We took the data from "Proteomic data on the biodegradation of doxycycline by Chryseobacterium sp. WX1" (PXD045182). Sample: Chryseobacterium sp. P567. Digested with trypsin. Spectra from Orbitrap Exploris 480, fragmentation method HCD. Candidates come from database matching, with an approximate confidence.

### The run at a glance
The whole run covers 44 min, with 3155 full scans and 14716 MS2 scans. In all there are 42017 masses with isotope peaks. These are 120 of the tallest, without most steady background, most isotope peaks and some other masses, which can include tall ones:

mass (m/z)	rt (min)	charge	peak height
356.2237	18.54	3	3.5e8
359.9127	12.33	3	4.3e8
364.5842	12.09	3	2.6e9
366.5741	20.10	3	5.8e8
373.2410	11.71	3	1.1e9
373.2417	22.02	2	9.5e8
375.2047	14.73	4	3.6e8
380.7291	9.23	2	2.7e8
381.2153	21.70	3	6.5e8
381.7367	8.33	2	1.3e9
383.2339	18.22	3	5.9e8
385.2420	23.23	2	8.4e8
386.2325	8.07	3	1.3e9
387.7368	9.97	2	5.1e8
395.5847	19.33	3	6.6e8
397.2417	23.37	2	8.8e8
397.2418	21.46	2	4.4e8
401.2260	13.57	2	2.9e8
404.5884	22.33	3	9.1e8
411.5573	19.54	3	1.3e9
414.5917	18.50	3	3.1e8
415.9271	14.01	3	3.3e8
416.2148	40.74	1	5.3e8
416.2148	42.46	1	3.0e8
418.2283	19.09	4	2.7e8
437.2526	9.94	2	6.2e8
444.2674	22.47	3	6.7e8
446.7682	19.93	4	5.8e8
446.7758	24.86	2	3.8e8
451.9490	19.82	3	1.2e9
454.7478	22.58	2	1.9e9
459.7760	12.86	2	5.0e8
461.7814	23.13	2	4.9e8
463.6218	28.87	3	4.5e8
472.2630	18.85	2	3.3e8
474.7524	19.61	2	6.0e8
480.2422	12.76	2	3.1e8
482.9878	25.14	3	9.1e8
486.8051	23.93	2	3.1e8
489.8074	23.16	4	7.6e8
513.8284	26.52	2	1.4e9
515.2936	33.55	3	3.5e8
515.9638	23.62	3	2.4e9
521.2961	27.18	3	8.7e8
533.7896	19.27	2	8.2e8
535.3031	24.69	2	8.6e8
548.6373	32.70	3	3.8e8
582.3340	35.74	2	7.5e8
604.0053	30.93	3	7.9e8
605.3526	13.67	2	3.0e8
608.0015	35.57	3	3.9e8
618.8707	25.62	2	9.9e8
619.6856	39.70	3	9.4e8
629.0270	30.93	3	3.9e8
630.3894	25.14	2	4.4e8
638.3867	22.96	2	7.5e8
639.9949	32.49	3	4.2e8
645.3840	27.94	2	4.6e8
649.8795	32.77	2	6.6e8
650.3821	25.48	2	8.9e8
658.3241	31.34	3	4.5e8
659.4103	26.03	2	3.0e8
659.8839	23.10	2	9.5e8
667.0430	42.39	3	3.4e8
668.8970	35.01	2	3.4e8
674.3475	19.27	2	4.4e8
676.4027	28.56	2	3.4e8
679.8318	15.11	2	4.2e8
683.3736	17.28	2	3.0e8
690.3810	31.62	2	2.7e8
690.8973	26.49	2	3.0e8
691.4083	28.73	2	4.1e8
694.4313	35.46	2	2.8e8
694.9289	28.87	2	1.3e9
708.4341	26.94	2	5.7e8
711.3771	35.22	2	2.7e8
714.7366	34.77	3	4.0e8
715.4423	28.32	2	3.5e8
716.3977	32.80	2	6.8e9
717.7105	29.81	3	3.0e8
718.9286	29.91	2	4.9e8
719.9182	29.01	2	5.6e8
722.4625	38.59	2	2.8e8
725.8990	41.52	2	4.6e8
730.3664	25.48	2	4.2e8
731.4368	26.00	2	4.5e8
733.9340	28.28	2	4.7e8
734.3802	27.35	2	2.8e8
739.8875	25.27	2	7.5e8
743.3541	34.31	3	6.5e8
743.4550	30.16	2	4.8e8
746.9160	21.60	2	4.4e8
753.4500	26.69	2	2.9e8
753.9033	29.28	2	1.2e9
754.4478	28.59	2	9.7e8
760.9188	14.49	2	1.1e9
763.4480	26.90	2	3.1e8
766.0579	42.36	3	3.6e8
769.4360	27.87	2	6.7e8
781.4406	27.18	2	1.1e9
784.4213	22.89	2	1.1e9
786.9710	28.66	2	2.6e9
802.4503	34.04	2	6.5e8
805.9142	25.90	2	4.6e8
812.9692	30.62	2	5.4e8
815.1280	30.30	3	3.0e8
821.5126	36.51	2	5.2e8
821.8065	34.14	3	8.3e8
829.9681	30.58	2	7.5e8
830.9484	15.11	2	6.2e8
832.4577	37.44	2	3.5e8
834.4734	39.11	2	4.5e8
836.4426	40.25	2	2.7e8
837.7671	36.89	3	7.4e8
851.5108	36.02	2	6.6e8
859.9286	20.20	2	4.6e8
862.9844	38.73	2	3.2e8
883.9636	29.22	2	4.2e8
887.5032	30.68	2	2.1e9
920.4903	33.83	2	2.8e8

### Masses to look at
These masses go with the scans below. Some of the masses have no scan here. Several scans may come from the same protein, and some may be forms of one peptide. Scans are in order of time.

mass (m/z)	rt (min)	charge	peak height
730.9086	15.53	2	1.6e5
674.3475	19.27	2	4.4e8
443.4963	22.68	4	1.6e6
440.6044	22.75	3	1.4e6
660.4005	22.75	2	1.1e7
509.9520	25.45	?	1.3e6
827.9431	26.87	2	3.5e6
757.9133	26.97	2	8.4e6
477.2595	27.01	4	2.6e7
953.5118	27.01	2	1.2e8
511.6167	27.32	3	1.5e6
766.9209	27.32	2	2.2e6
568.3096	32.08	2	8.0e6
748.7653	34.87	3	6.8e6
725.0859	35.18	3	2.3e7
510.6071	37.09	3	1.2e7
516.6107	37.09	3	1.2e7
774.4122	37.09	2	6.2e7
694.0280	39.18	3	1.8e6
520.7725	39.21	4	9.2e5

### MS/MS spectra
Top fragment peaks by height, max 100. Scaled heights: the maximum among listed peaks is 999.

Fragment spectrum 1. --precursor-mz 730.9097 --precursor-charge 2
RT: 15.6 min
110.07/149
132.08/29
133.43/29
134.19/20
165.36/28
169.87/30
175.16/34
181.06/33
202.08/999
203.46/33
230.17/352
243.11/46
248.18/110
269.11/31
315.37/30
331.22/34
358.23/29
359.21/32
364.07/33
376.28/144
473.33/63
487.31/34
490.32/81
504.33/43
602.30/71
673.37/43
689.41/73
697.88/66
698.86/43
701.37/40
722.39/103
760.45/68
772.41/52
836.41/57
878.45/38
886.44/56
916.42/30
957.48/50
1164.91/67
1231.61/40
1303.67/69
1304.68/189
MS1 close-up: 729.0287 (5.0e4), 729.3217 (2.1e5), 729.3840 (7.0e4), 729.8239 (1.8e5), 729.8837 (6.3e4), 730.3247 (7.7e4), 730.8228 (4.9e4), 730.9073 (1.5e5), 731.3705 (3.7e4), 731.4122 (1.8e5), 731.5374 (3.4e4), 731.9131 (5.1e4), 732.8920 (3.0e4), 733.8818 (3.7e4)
Marked peaks:
y1	376.28
y2	504.33
y4	689.41
y5	760.45
b1	359.21
b3	602.30
b4	701.37
b5	772.41
b6	886.44
b7	957.48
y2-NH3	487.31
a1	331.22
p-NH3++	722.39
intact tag	230.17
Proposed peptide: [TMT6plex]-EENVANAQK[TMT6plex] 0.99

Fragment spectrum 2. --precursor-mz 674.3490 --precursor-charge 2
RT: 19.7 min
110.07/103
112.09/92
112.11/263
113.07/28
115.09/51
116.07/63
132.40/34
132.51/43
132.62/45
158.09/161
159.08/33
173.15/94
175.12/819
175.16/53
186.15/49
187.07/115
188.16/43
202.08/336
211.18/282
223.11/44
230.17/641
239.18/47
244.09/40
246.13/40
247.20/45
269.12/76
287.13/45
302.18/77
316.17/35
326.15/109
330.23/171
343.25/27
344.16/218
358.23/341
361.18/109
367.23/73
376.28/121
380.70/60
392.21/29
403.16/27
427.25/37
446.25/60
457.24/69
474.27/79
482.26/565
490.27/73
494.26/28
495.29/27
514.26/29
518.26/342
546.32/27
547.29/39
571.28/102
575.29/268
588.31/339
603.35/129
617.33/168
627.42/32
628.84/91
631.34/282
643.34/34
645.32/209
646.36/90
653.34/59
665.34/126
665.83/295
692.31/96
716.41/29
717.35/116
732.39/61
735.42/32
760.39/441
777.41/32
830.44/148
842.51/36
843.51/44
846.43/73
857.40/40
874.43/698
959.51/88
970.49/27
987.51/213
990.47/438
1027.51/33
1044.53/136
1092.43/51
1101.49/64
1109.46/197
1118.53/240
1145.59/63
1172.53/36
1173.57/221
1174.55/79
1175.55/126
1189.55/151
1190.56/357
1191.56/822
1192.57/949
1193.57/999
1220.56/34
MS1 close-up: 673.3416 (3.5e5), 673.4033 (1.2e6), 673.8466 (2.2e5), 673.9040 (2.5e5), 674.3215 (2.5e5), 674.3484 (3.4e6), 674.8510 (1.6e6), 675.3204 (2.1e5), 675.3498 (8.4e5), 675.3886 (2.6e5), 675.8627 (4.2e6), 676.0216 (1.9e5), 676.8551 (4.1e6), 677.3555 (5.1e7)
Marked peaks:
y1	175.12
y3	361.18
y4	474.27
y5	588.31
y6	717.35
y7	830.44
y8	990.47
b1	358.23
b2	518.26
b3	631.34
b4	760.39
b5	874.43
b6	987.51
b7	1044.53
b8	1173.57
y1-NH3	158.09
y2-NH3	287.13
y3-NH3	344.16
y4-NH3	457.24
y5-NH3	571.28
b5-NH3	857.40
b6-NH3	970.49
b7-NH3	1027.51
a1	330.23
a2	490.27
a3	603.35
a4	732.39
a5	846.43
a6	959.51
a8	1145.59
p-H2O++	665.34
p-NH3++	665.83
int C[Carbamidomethyl]IE	403.16
imm R-NH3	112.09
intact tag	230.17
Proposed peptide: [TMT6plex]-QC[Carbamidomethyl]IENIGER 0.99

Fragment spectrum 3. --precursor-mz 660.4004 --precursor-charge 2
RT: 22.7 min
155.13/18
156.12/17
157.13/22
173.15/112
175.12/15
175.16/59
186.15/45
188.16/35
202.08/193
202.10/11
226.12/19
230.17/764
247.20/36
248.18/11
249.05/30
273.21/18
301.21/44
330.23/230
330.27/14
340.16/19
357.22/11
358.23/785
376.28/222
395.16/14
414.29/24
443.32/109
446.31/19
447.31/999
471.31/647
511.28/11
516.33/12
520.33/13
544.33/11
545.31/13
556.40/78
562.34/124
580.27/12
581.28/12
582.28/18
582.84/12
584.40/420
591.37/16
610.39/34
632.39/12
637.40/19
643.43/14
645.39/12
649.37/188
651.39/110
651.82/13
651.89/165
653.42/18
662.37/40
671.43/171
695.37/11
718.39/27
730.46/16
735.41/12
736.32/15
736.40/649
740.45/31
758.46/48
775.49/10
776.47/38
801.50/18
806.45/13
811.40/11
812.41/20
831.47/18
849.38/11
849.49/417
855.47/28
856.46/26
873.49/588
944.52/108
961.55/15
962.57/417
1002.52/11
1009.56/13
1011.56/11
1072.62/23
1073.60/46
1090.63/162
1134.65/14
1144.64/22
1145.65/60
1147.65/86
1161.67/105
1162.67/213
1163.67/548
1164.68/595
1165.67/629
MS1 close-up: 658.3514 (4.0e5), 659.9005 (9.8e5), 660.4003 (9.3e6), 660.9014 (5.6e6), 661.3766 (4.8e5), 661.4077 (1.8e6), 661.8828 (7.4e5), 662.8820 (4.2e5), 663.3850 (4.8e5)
Marked peaks:
y1	376.28
y2	447.31
y3	562.34
y4	649.37
y5	736.40
y6	849.49
y7	962.57
b1	358.23
b2	471.31
b3	584.40
b4	671.43
b5	758.46
b6	873.49
b7	944.52
y3-H2O	544.33
y3-NH3	545.31
y5-H2O	718.39
y6-H2O	831.47
b4-H2O	653.42
b5-H2O	740.45
b6-NH3	856.46
a1	330.23
a2	443.32
a3	556.40
a4	643.43
a5	730.46
p-H2O++	651.39
p-NH3++	651.89
intact tag	230.17
Proposed peptide: [TMT6plex]-QLISSN[Deamidated]AK[TMT6plex] 0.99

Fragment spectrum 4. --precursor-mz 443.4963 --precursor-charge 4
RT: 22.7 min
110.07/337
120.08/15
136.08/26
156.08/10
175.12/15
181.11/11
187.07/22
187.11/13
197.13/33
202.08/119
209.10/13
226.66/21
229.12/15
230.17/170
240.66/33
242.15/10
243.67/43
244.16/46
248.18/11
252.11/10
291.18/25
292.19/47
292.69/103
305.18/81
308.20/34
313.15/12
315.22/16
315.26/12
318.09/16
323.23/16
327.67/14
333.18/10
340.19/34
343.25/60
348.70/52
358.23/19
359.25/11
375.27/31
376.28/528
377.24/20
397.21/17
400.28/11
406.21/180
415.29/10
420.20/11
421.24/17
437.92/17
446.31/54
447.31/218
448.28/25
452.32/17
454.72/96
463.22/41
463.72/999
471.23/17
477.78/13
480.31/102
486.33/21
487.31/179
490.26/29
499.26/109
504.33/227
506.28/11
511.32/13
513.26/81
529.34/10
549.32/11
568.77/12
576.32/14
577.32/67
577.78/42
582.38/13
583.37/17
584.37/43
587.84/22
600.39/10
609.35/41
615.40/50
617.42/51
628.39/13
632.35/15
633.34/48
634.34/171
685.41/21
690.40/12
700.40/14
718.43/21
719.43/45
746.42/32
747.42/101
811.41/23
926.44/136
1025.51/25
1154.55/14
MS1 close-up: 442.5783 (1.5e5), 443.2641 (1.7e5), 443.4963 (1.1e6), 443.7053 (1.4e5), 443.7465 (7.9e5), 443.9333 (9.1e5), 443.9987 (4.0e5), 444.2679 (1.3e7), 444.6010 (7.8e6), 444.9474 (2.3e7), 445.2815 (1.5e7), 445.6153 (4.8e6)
Marked peaks:
y1	376.28
y2	504.33
y3	617.42
b1	343.25
b2	480.31
b2++	240.66
b3	609.35
b3++	305.18
b4++	348.70
b5	811.41
b5++	406.21
b6	926.44
b6++	463.72
b7	1025.51
b7++	513.26
b8	1154.55
b8++	577.78
y1-NH3	359.25
y2-H2O	486.33
y2-NH3	487.31
y2-NH3++	244.16
y3-NH3	600.39
b5-H2O++	397.21
b6-H2O++	454.72
b8-H2O++	568.77
a1	315.26
a2	452.32
int VE	229.12
int LQ	242.15
int SDD	318.09
imm H	110.07
intact tag	230.17
Proposed peptide: [TMT6plex]-LHESDDVELQK[TMT6plex] 0.99
Probable co-eluting peptide: [TMT6plex]-FAEGIHAK[TMT6plex], 3+, precursor 444.27. Ions: y2 447.31, b2 448.28, b3 577.32, y3 584.37, b4 634.34, b5 747.42

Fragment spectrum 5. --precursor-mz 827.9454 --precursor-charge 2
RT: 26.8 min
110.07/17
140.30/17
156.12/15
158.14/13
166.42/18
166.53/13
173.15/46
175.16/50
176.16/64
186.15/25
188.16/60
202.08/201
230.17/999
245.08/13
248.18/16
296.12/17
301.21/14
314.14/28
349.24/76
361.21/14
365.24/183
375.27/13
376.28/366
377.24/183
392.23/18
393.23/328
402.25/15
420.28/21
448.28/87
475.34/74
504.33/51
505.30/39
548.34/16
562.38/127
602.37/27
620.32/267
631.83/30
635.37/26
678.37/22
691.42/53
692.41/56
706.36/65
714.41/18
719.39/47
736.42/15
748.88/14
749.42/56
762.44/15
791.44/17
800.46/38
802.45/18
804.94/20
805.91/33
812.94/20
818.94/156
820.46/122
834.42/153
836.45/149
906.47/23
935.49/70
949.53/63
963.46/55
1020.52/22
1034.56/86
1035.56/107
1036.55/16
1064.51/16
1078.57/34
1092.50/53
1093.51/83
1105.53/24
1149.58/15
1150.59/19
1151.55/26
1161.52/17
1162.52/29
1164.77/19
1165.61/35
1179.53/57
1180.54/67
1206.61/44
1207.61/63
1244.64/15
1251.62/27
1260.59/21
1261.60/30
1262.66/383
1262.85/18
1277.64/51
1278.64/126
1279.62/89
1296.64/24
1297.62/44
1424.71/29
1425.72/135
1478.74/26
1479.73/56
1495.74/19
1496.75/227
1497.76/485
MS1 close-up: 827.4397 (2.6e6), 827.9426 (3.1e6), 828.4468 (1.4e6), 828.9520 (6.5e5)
Marked peaks:
y1	376.28
y2	504.33
y3	635.37
y5	749.42
y6	836.45
y7	949.53
y8	1078.57
y9	1165.61
y10	1262.66
y10++	631.83
b1	393.23
b4	706.36
b6	906.47
b8	1020.52
b9	1151.55
b10	1279.62
y10-H2O	1244.64
b10-H2O	1261.60
a1	365.24
a4	678.37
a10	1251.62
p-H2O++	818.94
int PSE-H2O	296.12
int PSE	314.14
intact tag	230.17
Proposed peptide: [TMT6plex]-YPSEISGGMQK[TMT6plex] 0.99

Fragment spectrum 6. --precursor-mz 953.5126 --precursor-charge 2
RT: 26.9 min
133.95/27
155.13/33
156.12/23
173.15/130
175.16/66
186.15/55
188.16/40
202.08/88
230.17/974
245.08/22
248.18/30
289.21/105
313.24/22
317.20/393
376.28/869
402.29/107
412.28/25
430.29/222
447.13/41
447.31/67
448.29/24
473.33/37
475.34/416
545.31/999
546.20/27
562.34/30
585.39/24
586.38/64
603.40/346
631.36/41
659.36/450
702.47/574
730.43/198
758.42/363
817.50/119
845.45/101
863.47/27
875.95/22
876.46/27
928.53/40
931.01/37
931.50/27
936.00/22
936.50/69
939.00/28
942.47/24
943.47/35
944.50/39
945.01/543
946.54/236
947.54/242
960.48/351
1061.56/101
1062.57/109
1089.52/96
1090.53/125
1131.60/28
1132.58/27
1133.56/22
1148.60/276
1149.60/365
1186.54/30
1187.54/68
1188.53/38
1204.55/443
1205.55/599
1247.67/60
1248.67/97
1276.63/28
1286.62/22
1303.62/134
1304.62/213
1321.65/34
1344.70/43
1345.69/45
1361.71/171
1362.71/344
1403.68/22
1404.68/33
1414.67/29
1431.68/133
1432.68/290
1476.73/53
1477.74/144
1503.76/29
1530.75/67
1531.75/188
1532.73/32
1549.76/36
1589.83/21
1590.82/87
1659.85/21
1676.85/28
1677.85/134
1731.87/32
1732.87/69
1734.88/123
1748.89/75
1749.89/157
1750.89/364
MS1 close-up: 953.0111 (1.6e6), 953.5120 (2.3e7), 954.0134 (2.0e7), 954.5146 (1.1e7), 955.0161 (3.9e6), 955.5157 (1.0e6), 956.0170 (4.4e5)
Marked peaks:
y1	376.28
y2	475.34
y3	603.40
y4	702.47
y5	817.50
y6	946.54
y7	1061.56
y8	1148.60
y9	1247.67
y10	1361.71
y11	1476.73
y12	1589.83
b1	317.20
b2	430.29
b3	545.31
b4	659.36
b5	758.42
b6	845.45
b7	960.48
b8	1089.52
b9	1204.55
b10	1303.62
b11	1431.68
b12	1530.75
y3-H2O	585.39
y3-NH3	586.38
y6-H2O	928.53
b2-H2O	412.28
b7-H2O	942.47
b9-H2O	1186.54
a1	289.21
a2	402.29
a4	631.36
a5	730.43
a11	1403.68
p-H2O++	944.50
p-NH3++	945.01
int DE	245.08
int SDED	447.13
intact tag	230.17
y6 M+1	947.54
y7 M+1	1062.57
b8 M+1	1090.53
y8 M+1	1149.60
b9 M+1	1205.55
b10 M+1	1304.62
a11 M+1	1404.68
Proposed peptide: [TMT6plex]-SLDNVSDEDVQVK[TMT6plex] 0.99

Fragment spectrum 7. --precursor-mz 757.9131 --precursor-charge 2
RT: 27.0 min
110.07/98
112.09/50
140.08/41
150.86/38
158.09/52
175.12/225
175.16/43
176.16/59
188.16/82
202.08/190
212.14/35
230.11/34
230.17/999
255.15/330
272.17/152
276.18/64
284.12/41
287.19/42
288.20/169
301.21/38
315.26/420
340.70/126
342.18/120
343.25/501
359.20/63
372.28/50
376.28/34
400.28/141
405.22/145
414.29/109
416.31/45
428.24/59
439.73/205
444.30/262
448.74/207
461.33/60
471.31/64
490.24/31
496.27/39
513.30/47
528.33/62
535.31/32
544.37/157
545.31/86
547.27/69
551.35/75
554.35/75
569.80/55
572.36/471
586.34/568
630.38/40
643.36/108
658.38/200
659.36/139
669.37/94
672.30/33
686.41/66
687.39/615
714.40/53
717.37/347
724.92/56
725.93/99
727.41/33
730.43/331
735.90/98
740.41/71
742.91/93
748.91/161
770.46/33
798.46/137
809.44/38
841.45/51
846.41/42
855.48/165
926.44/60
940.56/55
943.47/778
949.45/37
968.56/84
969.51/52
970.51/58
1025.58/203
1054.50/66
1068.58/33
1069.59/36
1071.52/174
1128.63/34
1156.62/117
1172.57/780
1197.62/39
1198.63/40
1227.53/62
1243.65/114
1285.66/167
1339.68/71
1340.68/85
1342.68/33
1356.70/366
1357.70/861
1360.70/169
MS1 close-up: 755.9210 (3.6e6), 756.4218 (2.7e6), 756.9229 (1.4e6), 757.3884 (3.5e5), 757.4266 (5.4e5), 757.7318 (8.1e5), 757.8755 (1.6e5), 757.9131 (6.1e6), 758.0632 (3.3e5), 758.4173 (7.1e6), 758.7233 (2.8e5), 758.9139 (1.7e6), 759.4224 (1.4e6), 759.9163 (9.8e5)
Marked peaks:
y1	175.12
y2	272.17
y3	359.20
y4	490.24
y5	547.27
y7	717.37
y8	846.41
y9	943.47
y10	1071.52
y11	1172.57
b1	343.25
b2	444.30
b3	572.36
b5	798.46
b6	855.48
b7	968.56
b8	1025.58
b9	1156.62
b10	1243.65
y1-NH3	158.09
y2-NH3	255.15
y3-NH3	342.18
y9-NH3	926.44
y10-NH3	1054.50
b3-H2O	554.35
a1	315.26
a2	416.31
a3	544.37
a5	770.46
a7	940.56
a9	1128.63
p-H2O++	748.91
int TQ	230.11
int PEG	284.12
imm R-NH3	112.09
intact tag	230.17
Proposed peptide: [TMT6plex]-ITQPEGLGMSPR 0.99

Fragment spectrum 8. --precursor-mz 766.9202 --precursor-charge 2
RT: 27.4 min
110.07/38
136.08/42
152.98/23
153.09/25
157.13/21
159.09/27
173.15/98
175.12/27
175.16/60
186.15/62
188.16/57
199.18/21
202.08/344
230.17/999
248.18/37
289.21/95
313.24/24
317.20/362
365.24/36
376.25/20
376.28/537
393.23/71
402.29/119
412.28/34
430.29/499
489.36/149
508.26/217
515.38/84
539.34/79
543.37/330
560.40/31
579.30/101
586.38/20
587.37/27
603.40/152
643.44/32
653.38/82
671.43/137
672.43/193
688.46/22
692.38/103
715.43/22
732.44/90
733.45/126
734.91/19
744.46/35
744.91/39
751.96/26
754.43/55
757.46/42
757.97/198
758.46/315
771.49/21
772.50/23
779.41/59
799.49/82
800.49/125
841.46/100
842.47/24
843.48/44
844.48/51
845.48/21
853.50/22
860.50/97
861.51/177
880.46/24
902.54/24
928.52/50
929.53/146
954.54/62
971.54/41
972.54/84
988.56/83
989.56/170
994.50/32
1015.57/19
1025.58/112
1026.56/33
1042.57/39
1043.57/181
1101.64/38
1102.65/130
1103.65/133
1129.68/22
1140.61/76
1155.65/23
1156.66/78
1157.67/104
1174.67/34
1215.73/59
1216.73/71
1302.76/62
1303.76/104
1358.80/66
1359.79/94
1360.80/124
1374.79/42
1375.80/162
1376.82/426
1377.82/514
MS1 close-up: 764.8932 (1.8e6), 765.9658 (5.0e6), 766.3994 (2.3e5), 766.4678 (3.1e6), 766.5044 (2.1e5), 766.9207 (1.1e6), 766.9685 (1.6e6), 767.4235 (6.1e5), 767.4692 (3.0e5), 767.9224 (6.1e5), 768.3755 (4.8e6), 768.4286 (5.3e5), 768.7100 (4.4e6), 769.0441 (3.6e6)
Marked peaks:
y1	376.28
y2	539.34
y3	653.38
y4	754.43
y5	841.46
y6	954.54
y7	1025.58
y8	1140.61
b1	393.23
b2	508.26
b3	579.30
b4	692.38
b5	779.41
b6	880.46
b7	994.50
a1	365.24
imm Y	136.08
intact tag	230.17
Proposed peptide: [TMT6plex]-YDALSTNYK[TMT6plex] 0.99

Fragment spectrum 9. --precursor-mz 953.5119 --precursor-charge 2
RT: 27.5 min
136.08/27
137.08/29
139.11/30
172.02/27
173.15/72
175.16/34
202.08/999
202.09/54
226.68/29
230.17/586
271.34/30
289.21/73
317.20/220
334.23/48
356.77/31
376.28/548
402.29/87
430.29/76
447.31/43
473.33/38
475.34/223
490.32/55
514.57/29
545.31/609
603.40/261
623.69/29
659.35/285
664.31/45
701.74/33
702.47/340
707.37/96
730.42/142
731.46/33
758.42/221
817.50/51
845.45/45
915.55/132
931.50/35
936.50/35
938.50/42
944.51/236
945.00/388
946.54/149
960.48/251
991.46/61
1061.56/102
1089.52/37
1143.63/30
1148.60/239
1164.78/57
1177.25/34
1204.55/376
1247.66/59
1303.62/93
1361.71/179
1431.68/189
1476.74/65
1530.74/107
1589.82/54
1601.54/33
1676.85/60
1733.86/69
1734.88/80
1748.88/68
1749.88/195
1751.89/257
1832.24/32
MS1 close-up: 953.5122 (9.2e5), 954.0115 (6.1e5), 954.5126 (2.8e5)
Same precursor as scan 6. Shared peaks include that scan's y5, y6, y7, y8, y9, y10, y11 and y12.
Marked peaks:
y1	376.28
y2	475.34
y3	603.40
y4	702.47
y5	817.50
y6	946.54
y7	1061.56
y8	1148.60
y9	1247.66
y10	1361.71
y11	1476.74
y12	1589.82
b1	317.20
b2	430.29
b3	545.31
b4	659.35
b5	758.42
b6	845.45
b7	960.48
b8	1089.52
b9	1204.55
b10	1303.62
b11	1431.68
b12	1530.74
a1	289.21
a2	402.29
a5	730.42
p-H2O++	944.51
p-NH3++	945.00
intact tag	230.17
Proposed peptide: [TMT6plex]-SLDNVSDEDVQVK[TMT6plex] 0.99

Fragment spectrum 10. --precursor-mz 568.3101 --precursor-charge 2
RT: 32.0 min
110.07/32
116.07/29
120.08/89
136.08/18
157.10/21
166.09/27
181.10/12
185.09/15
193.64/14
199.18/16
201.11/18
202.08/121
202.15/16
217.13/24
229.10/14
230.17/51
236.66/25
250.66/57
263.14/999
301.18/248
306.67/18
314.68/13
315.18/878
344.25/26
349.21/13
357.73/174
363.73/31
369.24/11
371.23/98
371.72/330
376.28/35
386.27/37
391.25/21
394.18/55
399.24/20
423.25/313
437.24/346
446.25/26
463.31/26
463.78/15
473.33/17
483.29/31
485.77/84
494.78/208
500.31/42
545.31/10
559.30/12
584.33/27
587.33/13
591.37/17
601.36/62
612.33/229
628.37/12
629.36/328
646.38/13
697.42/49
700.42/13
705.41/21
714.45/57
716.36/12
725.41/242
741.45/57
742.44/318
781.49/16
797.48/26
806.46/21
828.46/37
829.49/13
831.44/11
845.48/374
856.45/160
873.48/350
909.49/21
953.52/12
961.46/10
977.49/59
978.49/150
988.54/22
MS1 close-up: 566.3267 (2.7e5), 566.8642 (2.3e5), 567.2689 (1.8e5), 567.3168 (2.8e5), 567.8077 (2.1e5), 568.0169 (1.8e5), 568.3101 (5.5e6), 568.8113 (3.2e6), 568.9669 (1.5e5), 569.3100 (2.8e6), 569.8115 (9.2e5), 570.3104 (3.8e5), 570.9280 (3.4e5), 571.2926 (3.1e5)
Marked peaks:
y1	166.09
y2	263.14
y3	394.18
b1	386.27
b2	500.31
b3	629.36
b4	742.44
b4++	371.72
b5	873.48
b5++	437.24
b6++	485.77
b2-NH3	483.29
b3-NH3	612.33
b4-NH3	725.41
b5-NH3	856.45
a3	601.36
a4	714.45
a5	845.48
int MP-CO	201.11
int MP	229.10
imm F	120.08
intact tag	230.17
Proposed peptide: [TMT6plex]-RNEIMPF 0.99

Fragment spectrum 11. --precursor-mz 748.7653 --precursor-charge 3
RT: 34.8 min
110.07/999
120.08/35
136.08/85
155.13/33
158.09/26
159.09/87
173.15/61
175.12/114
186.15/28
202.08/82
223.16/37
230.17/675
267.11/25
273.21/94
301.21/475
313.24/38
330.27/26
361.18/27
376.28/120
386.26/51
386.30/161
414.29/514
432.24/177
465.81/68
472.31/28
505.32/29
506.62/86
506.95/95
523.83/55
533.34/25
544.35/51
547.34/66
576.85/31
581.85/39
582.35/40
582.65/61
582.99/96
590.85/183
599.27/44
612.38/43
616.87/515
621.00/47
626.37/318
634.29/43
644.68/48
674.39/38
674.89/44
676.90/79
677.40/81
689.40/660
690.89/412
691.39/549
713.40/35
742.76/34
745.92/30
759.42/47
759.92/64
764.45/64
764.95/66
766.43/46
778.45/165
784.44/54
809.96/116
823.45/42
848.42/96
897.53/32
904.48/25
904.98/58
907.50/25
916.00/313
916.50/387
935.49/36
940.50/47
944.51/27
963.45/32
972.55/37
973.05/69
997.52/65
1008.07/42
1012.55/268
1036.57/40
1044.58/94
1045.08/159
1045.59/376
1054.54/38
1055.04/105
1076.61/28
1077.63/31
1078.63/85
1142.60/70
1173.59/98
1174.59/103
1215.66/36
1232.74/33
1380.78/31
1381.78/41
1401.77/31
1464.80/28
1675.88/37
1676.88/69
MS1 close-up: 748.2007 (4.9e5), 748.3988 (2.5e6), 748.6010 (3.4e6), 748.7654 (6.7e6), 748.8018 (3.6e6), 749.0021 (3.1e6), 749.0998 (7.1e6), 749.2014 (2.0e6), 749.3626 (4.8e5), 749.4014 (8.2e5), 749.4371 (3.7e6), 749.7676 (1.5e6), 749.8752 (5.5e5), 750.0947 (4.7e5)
Marked peaks:
y1	376.28
y2	505.32
y4	689.40
y5++	523.83
y6	1232.74
y6++	616.87
y7++	674.39
y10++	809.96
y12++	916.00
y13++	972.55
b1	301.21
b2	414.29
b4	626.37
b5	713.40
b6	784.44
b7	897.53
b8	1012.55
b10++	778.45
y12-NH3++	907.50
b6-H2O	766.43
a1	273.21
a2	386.30
p-H2O+++	742.76
int PDSALD	599.27
imm W	159.09
intact tag	230.17
y7++ M+1	674.89
y12++ M+1	916.50
y13++ M+1	973.05
Proposed peptide: [TMT6plex]-AIPDSALDWK[TMT6plex]PSEK[TMT6plex] 0.99

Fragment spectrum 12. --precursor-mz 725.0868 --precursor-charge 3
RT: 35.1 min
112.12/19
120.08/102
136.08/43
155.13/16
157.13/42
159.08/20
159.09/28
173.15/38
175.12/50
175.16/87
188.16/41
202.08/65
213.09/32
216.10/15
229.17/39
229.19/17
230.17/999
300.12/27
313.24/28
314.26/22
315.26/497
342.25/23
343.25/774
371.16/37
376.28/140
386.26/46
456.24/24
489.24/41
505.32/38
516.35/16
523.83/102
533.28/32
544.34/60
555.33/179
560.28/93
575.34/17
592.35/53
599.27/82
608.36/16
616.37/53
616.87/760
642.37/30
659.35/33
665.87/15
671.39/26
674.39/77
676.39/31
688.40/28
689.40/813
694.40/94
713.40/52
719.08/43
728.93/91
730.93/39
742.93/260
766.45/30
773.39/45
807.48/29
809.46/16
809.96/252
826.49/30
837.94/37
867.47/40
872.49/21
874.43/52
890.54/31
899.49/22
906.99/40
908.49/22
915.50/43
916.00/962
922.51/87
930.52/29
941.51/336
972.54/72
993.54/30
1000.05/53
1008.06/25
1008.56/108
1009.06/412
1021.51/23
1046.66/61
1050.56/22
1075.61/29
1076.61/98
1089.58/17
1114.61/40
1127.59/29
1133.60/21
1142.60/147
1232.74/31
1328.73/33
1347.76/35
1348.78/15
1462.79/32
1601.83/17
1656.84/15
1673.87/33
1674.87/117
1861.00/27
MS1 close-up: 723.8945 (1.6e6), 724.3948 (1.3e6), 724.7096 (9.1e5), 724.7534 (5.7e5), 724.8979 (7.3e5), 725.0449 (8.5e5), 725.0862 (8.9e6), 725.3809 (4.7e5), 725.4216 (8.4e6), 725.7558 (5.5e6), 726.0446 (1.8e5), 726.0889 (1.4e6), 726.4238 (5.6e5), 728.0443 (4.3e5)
Relative to scan 11, this peptide measures about 71.04 Da lighter. Shared peaks include that scan's y2, y4, y5++, y6, y6++, y7++, y10++ and y12++. Moved by the same mass: that scan's b2 to 343.25 (b1 here), b4 to 555.33 (b3 here), b5 to 642.37 (b4 here), b6 to 713.40 (b5 here), b7 to 826.49 (b6 here).
Marked peaks:
y1	376.28
y2	505.32
y3	592.35
y4	689.40
y5	1046.66
y5++	523.83
y6	1232.74
y6++	616.87
y7	1347.76
y7++	674.39
y8++	730.93
y9++	766.45
y10++	809.96
y11++	867.47
y12++	916.00
b1	343.25
b3	555.33
b4	642.37
b5	713.40
b6	826.49
b7	941.51
b8	1127.59
b9++	742.93
b12++	899.49
y4-H2O	671.39
y6-NH3++	608.36
y7-NH3++	665.87
y12-H2O++	906.99
a1	315.26
p-H2O+++	719.08
int SA	159.08
int PD	213.09
int PDS	300.12
int PDSA	371.16
int WK[TMT6plex]-CO	516.35
int WK[TMT6plex]	544.34
int PDSALD	599.27
imm W	159.09
intact tag	230.17
Proposed peptide: [TMT6plex]-IPDSALDWK[TMT6plex]PSEK[TMT6plex] 0.99

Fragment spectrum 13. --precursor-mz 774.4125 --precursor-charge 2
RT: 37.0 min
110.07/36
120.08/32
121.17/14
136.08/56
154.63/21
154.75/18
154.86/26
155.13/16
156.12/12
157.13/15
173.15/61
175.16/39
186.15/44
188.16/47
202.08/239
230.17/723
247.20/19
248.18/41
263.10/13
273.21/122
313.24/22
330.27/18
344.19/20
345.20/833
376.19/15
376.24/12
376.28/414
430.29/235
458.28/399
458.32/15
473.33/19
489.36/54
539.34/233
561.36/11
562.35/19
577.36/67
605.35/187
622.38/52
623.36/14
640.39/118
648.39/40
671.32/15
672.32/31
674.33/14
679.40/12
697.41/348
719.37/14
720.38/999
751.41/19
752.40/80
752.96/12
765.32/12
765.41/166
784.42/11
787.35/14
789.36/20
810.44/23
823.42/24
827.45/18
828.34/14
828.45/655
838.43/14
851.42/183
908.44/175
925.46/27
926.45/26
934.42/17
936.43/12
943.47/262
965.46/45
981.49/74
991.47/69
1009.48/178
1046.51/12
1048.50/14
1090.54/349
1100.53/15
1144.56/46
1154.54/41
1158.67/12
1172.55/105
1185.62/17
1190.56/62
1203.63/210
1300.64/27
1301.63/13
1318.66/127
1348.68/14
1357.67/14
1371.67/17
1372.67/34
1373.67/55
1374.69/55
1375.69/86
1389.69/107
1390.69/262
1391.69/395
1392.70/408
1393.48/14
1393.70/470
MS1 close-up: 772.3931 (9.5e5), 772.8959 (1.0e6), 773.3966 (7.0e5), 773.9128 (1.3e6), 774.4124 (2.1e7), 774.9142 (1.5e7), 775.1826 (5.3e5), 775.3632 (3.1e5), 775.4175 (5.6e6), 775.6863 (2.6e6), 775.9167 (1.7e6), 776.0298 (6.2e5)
Marked peaks:
y1	376.28
y2	539.34
y3	640.39
y4	697.41
y5	828.45
y6	943.47
y7	1090.54
y8	1203.63
b1	345.20
b2	458.28
b3	605.35
b4	720.38
b5	851.42
b6	908.44
b7	1009.48
b8	1172.55
y3-H2O	622.38
y3-NH3	623.36
y4-H2O	679.40
y5-H2O	810.44
y6-H2O	925.46
y6-NH3	926.45
y8-H2O	1185.62
b7-H2O	991.47
b8-H2O	1154.54
a2	430.29
a3	577.36
a5	823.42
a7	981.49
a8	1144.56
p-H2O++	765.41
int FD	263.10
int IFD	376.19
imm F	120.08
imm Y	136.08
intact tag	230.17
Proposed peptide: [TMT6plex]-DIFDMGTYK[TMT6plex] 0.99

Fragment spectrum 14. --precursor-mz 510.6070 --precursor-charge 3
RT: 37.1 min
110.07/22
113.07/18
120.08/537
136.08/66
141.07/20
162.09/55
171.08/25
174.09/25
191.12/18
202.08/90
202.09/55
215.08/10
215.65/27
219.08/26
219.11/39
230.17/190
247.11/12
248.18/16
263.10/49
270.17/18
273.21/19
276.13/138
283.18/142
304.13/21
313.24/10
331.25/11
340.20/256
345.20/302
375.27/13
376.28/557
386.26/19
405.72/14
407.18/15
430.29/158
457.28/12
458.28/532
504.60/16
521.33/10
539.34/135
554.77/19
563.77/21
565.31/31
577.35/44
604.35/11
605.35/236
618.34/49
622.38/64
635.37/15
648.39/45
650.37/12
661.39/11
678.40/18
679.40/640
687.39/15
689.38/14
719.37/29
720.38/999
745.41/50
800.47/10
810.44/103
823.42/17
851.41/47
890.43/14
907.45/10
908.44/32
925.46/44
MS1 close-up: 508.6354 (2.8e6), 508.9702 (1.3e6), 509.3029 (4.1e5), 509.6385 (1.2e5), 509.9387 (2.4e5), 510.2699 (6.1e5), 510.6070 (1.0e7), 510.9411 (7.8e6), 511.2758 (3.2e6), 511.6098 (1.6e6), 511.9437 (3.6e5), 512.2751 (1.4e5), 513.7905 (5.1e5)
Compared with scan 13, the neutral mass is about 18.01 Da lighter. The peaks in common include that scan's b1, b2, b3, b4, b5, b6, y1 and y2. Shifted by that mass: that scan's y3 to 622.38, y4 to 679.40, y5 to 810.44, y6 to 925.46.
Marked peaks:
y1	376.28
y2	539.34
y2++	270.17
y3	622.38
y4	679.40
y4++	340.20
y5	810.44
y5++	405.72
y6	925.46
b1	345.20
b2	458.28
b3	605.35
b4	720.38
b5	851.41
b6	908.44
y2-H2O	521.33
y4-H2O	661.39
y6-H2O	907.45
b6-H2O	890.43
a2	430.29
a3	577.35
a5	823.42
p-H2O+++	504.60
int GT[Dehydrated]-CO	113.07
int GT[Dehydrated]	141.07
int T[Dehydrated]Y-CO	219.11
int T[Dehydrated]Y	247.11
int FD	263.10
int GT[Dehydrated]Y	304.13
imm F	120.08
imm Y	136.08
intact tag	230.17
Proposed peptide: [TMT6plex]-DIFDMGT[Dehydrated]YK[TMT6plex] 0.90

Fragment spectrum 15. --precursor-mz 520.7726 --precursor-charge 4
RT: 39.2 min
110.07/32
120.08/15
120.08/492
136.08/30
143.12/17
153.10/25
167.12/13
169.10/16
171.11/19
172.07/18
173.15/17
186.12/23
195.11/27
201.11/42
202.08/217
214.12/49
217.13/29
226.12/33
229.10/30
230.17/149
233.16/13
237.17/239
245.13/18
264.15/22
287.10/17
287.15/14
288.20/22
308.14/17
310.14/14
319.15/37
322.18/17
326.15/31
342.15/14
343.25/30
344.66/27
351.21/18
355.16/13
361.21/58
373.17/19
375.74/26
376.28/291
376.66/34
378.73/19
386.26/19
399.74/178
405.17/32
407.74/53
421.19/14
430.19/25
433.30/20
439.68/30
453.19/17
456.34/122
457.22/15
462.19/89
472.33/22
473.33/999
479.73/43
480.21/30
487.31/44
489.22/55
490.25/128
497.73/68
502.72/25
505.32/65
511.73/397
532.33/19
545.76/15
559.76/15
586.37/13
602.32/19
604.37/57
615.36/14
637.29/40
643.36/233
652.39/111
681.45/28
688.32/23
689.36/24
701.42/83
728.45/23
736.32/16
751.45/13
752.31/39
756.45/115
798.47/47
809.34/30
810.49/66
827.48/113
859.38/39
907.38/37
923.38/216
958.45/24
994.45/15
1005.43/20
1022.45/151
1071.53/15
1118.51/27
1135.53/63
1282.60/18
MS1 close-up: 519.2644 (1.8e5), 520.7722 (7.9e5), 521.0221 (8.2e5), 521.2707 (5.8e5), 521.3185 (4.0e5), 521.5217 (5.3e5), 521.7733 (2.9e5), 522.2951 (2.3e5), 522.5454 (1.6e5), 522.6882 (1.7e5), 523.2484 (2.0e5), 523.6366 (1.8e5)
Marked peaks:
y1	376.28
y2	473.33
y2++	237.17
y3	604.37
y4	701.42
y4++	351.21
y5	798.47
y5++	399.74
b1	361.21
b2	490.25
b3	637.29
b4	752.31
b5	809.34
b6	923.38
b7	1022.45
b8	1135.53
b9	1282.60
b4-CH4SO	688.32
b6-CH4SO	859.38
b7-CH4SO	958.45
b7-NH3	1005.43
b8-CH4SO	1071.53
b8-NH3	1118.51
a7	994.45
int PP-CO	167.12
int GN	172.07
int NV-CO	186.12
int PP	195.11
int PM-CO	201.11
int NV	214.12
int FP-CO	217.13
int PM	229.10
int FP	245.13
int DGN	287.10
int PPM	326.15
imm F	120.08
intact tag	230.17
Proposed peptide: [TMT6plex]-MEM[Oxidation]DGNVLFPPMPK[TMT6plex] 0.99

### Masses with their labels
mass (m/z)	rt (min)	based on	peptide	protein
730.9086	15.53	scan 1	[TMT6plex]-EENVANAQK[TMT6plex]	Damage-inducible protein DinB (A0A411DMR8)
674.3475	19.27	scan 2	[TMT6plex]-QC[Carbamidomethyl]IENIGER	OmpA-like domain-containing protein (A0A411DI26)
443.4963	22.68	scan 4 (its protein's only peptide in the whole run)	[TMT6plex]-LHESDDVELQK[TMT6plex]	histidine kinase (A0A411DT90) (rests on one peptide)
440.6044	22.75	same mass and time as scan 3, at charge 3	[TMT6plex]-QLISSN[Deamidated]AK[TMT6plex]	OmpA-like domain-containing protein (A0A411DI26)
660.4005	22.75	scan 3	[TMT6plex]-QLISSN[Deamidated]AK[TMT6plex]	OmpA-like domain-containing protein (A0A411DI26)
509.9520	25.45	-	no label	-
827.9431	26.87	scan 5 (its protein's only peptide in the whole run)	[TMT6plex]-YPSEISGGMQK[TMT6plex]	ATP-binding cassette domain-containing protein (A0A2P1DW00) (rests on one peptide)
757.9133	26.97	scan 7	[TMT6plex]-ITQPEGLGMSPR	rlmN
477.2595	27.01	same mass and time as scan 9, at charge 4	[TMT6plex]-SLDNVSDEDVQVK[TMT6plex]	OmpA-like domain-containing protein (A0A411DI26)
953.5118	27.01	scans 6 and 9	[TMT6plex]-SLDNVSDEDVQVK[TMT6plex]	OmpA-like domain-containing protein (A0A411DI26)
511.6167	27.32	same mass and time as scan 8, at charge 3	[TMT6plex]-YDALSTNYK[TMT6plex]	OmpA-like domain-containing protein (A0A411DI26)
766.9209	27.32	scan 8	[TMT6plex]-YDALSTNYK[TMT6plex]	OmpA-like domain-containing protein (A0A411DI26)
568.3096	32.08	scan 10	[TMT6plex]-RNEIMPF	rlmN
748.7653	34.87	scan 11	[TMT6plex]-AIPDSALDWK[TMT6plex]PSEK[TMT6plex]	Damage-inducible protein DinB (A0A411DMR8)
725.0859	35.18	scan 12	[TMT6plex]-IPDSALDWK[TMT6plex]PSEK[TMT6plex]	Damage-inducible protein DinB (A0A411DMR8)
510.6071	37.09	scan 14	[TMT6plex]-DIFDMGT[Dehydrated]YK[TMT6plex]	Damage-inducible protein DinB (A0A411DMR8)
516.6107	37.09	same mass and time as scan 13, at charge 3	[TMT6plex]-DIFDMGTYK[TMT6plex]	Damage-inducible protein DinB (A0A411DMR8)
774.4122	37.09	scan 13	[TMT6plex]-DIFDMGTYK[TMT6plex]	Damage-inducible protein DinB (A0A411DMR8)
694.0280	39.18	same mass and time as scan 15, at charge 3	[TMT6plex]-MEM[Oxidation]DGNVLFPPMPK[TMT6plex]	Damage-inducible protein DinB (A0A411DMR8)
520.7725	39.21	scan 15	[TMT6plex]-MEM[Oxidation]DGNVLFPPMPK[TMT6plex]	Damage-inducible protein DinB (A0A411DMR8)

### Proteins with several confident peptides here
- Scans 1, 11, 12, 13, 14 and 15: 5 peptides of Damage-inducible protein DinB (EU348_10915, A0A411DMR8, Chryseobacterium indologenes). These scans cover residues 23-36, 61-69, 86-94 and 110-123 of its 165 residues.
- Scans 2, 3, 6, 8 and 9: 4 peptides of OmpA-like domain-containing protein (EU348_01860, A0A411DI26, Chryseobacterium indologenes). These scans cover residues 25-42, 104-111 and 126-138 of its 277 residues.
- Scans 7 and 10: 2 peptides of Probable dual-specificity RNA methyltransferase RlmN (rlmN, A0A1Z3W353, Chryseobacterium indologenes). These scans cover residues 177-188 and 225-231 of its 344 residues.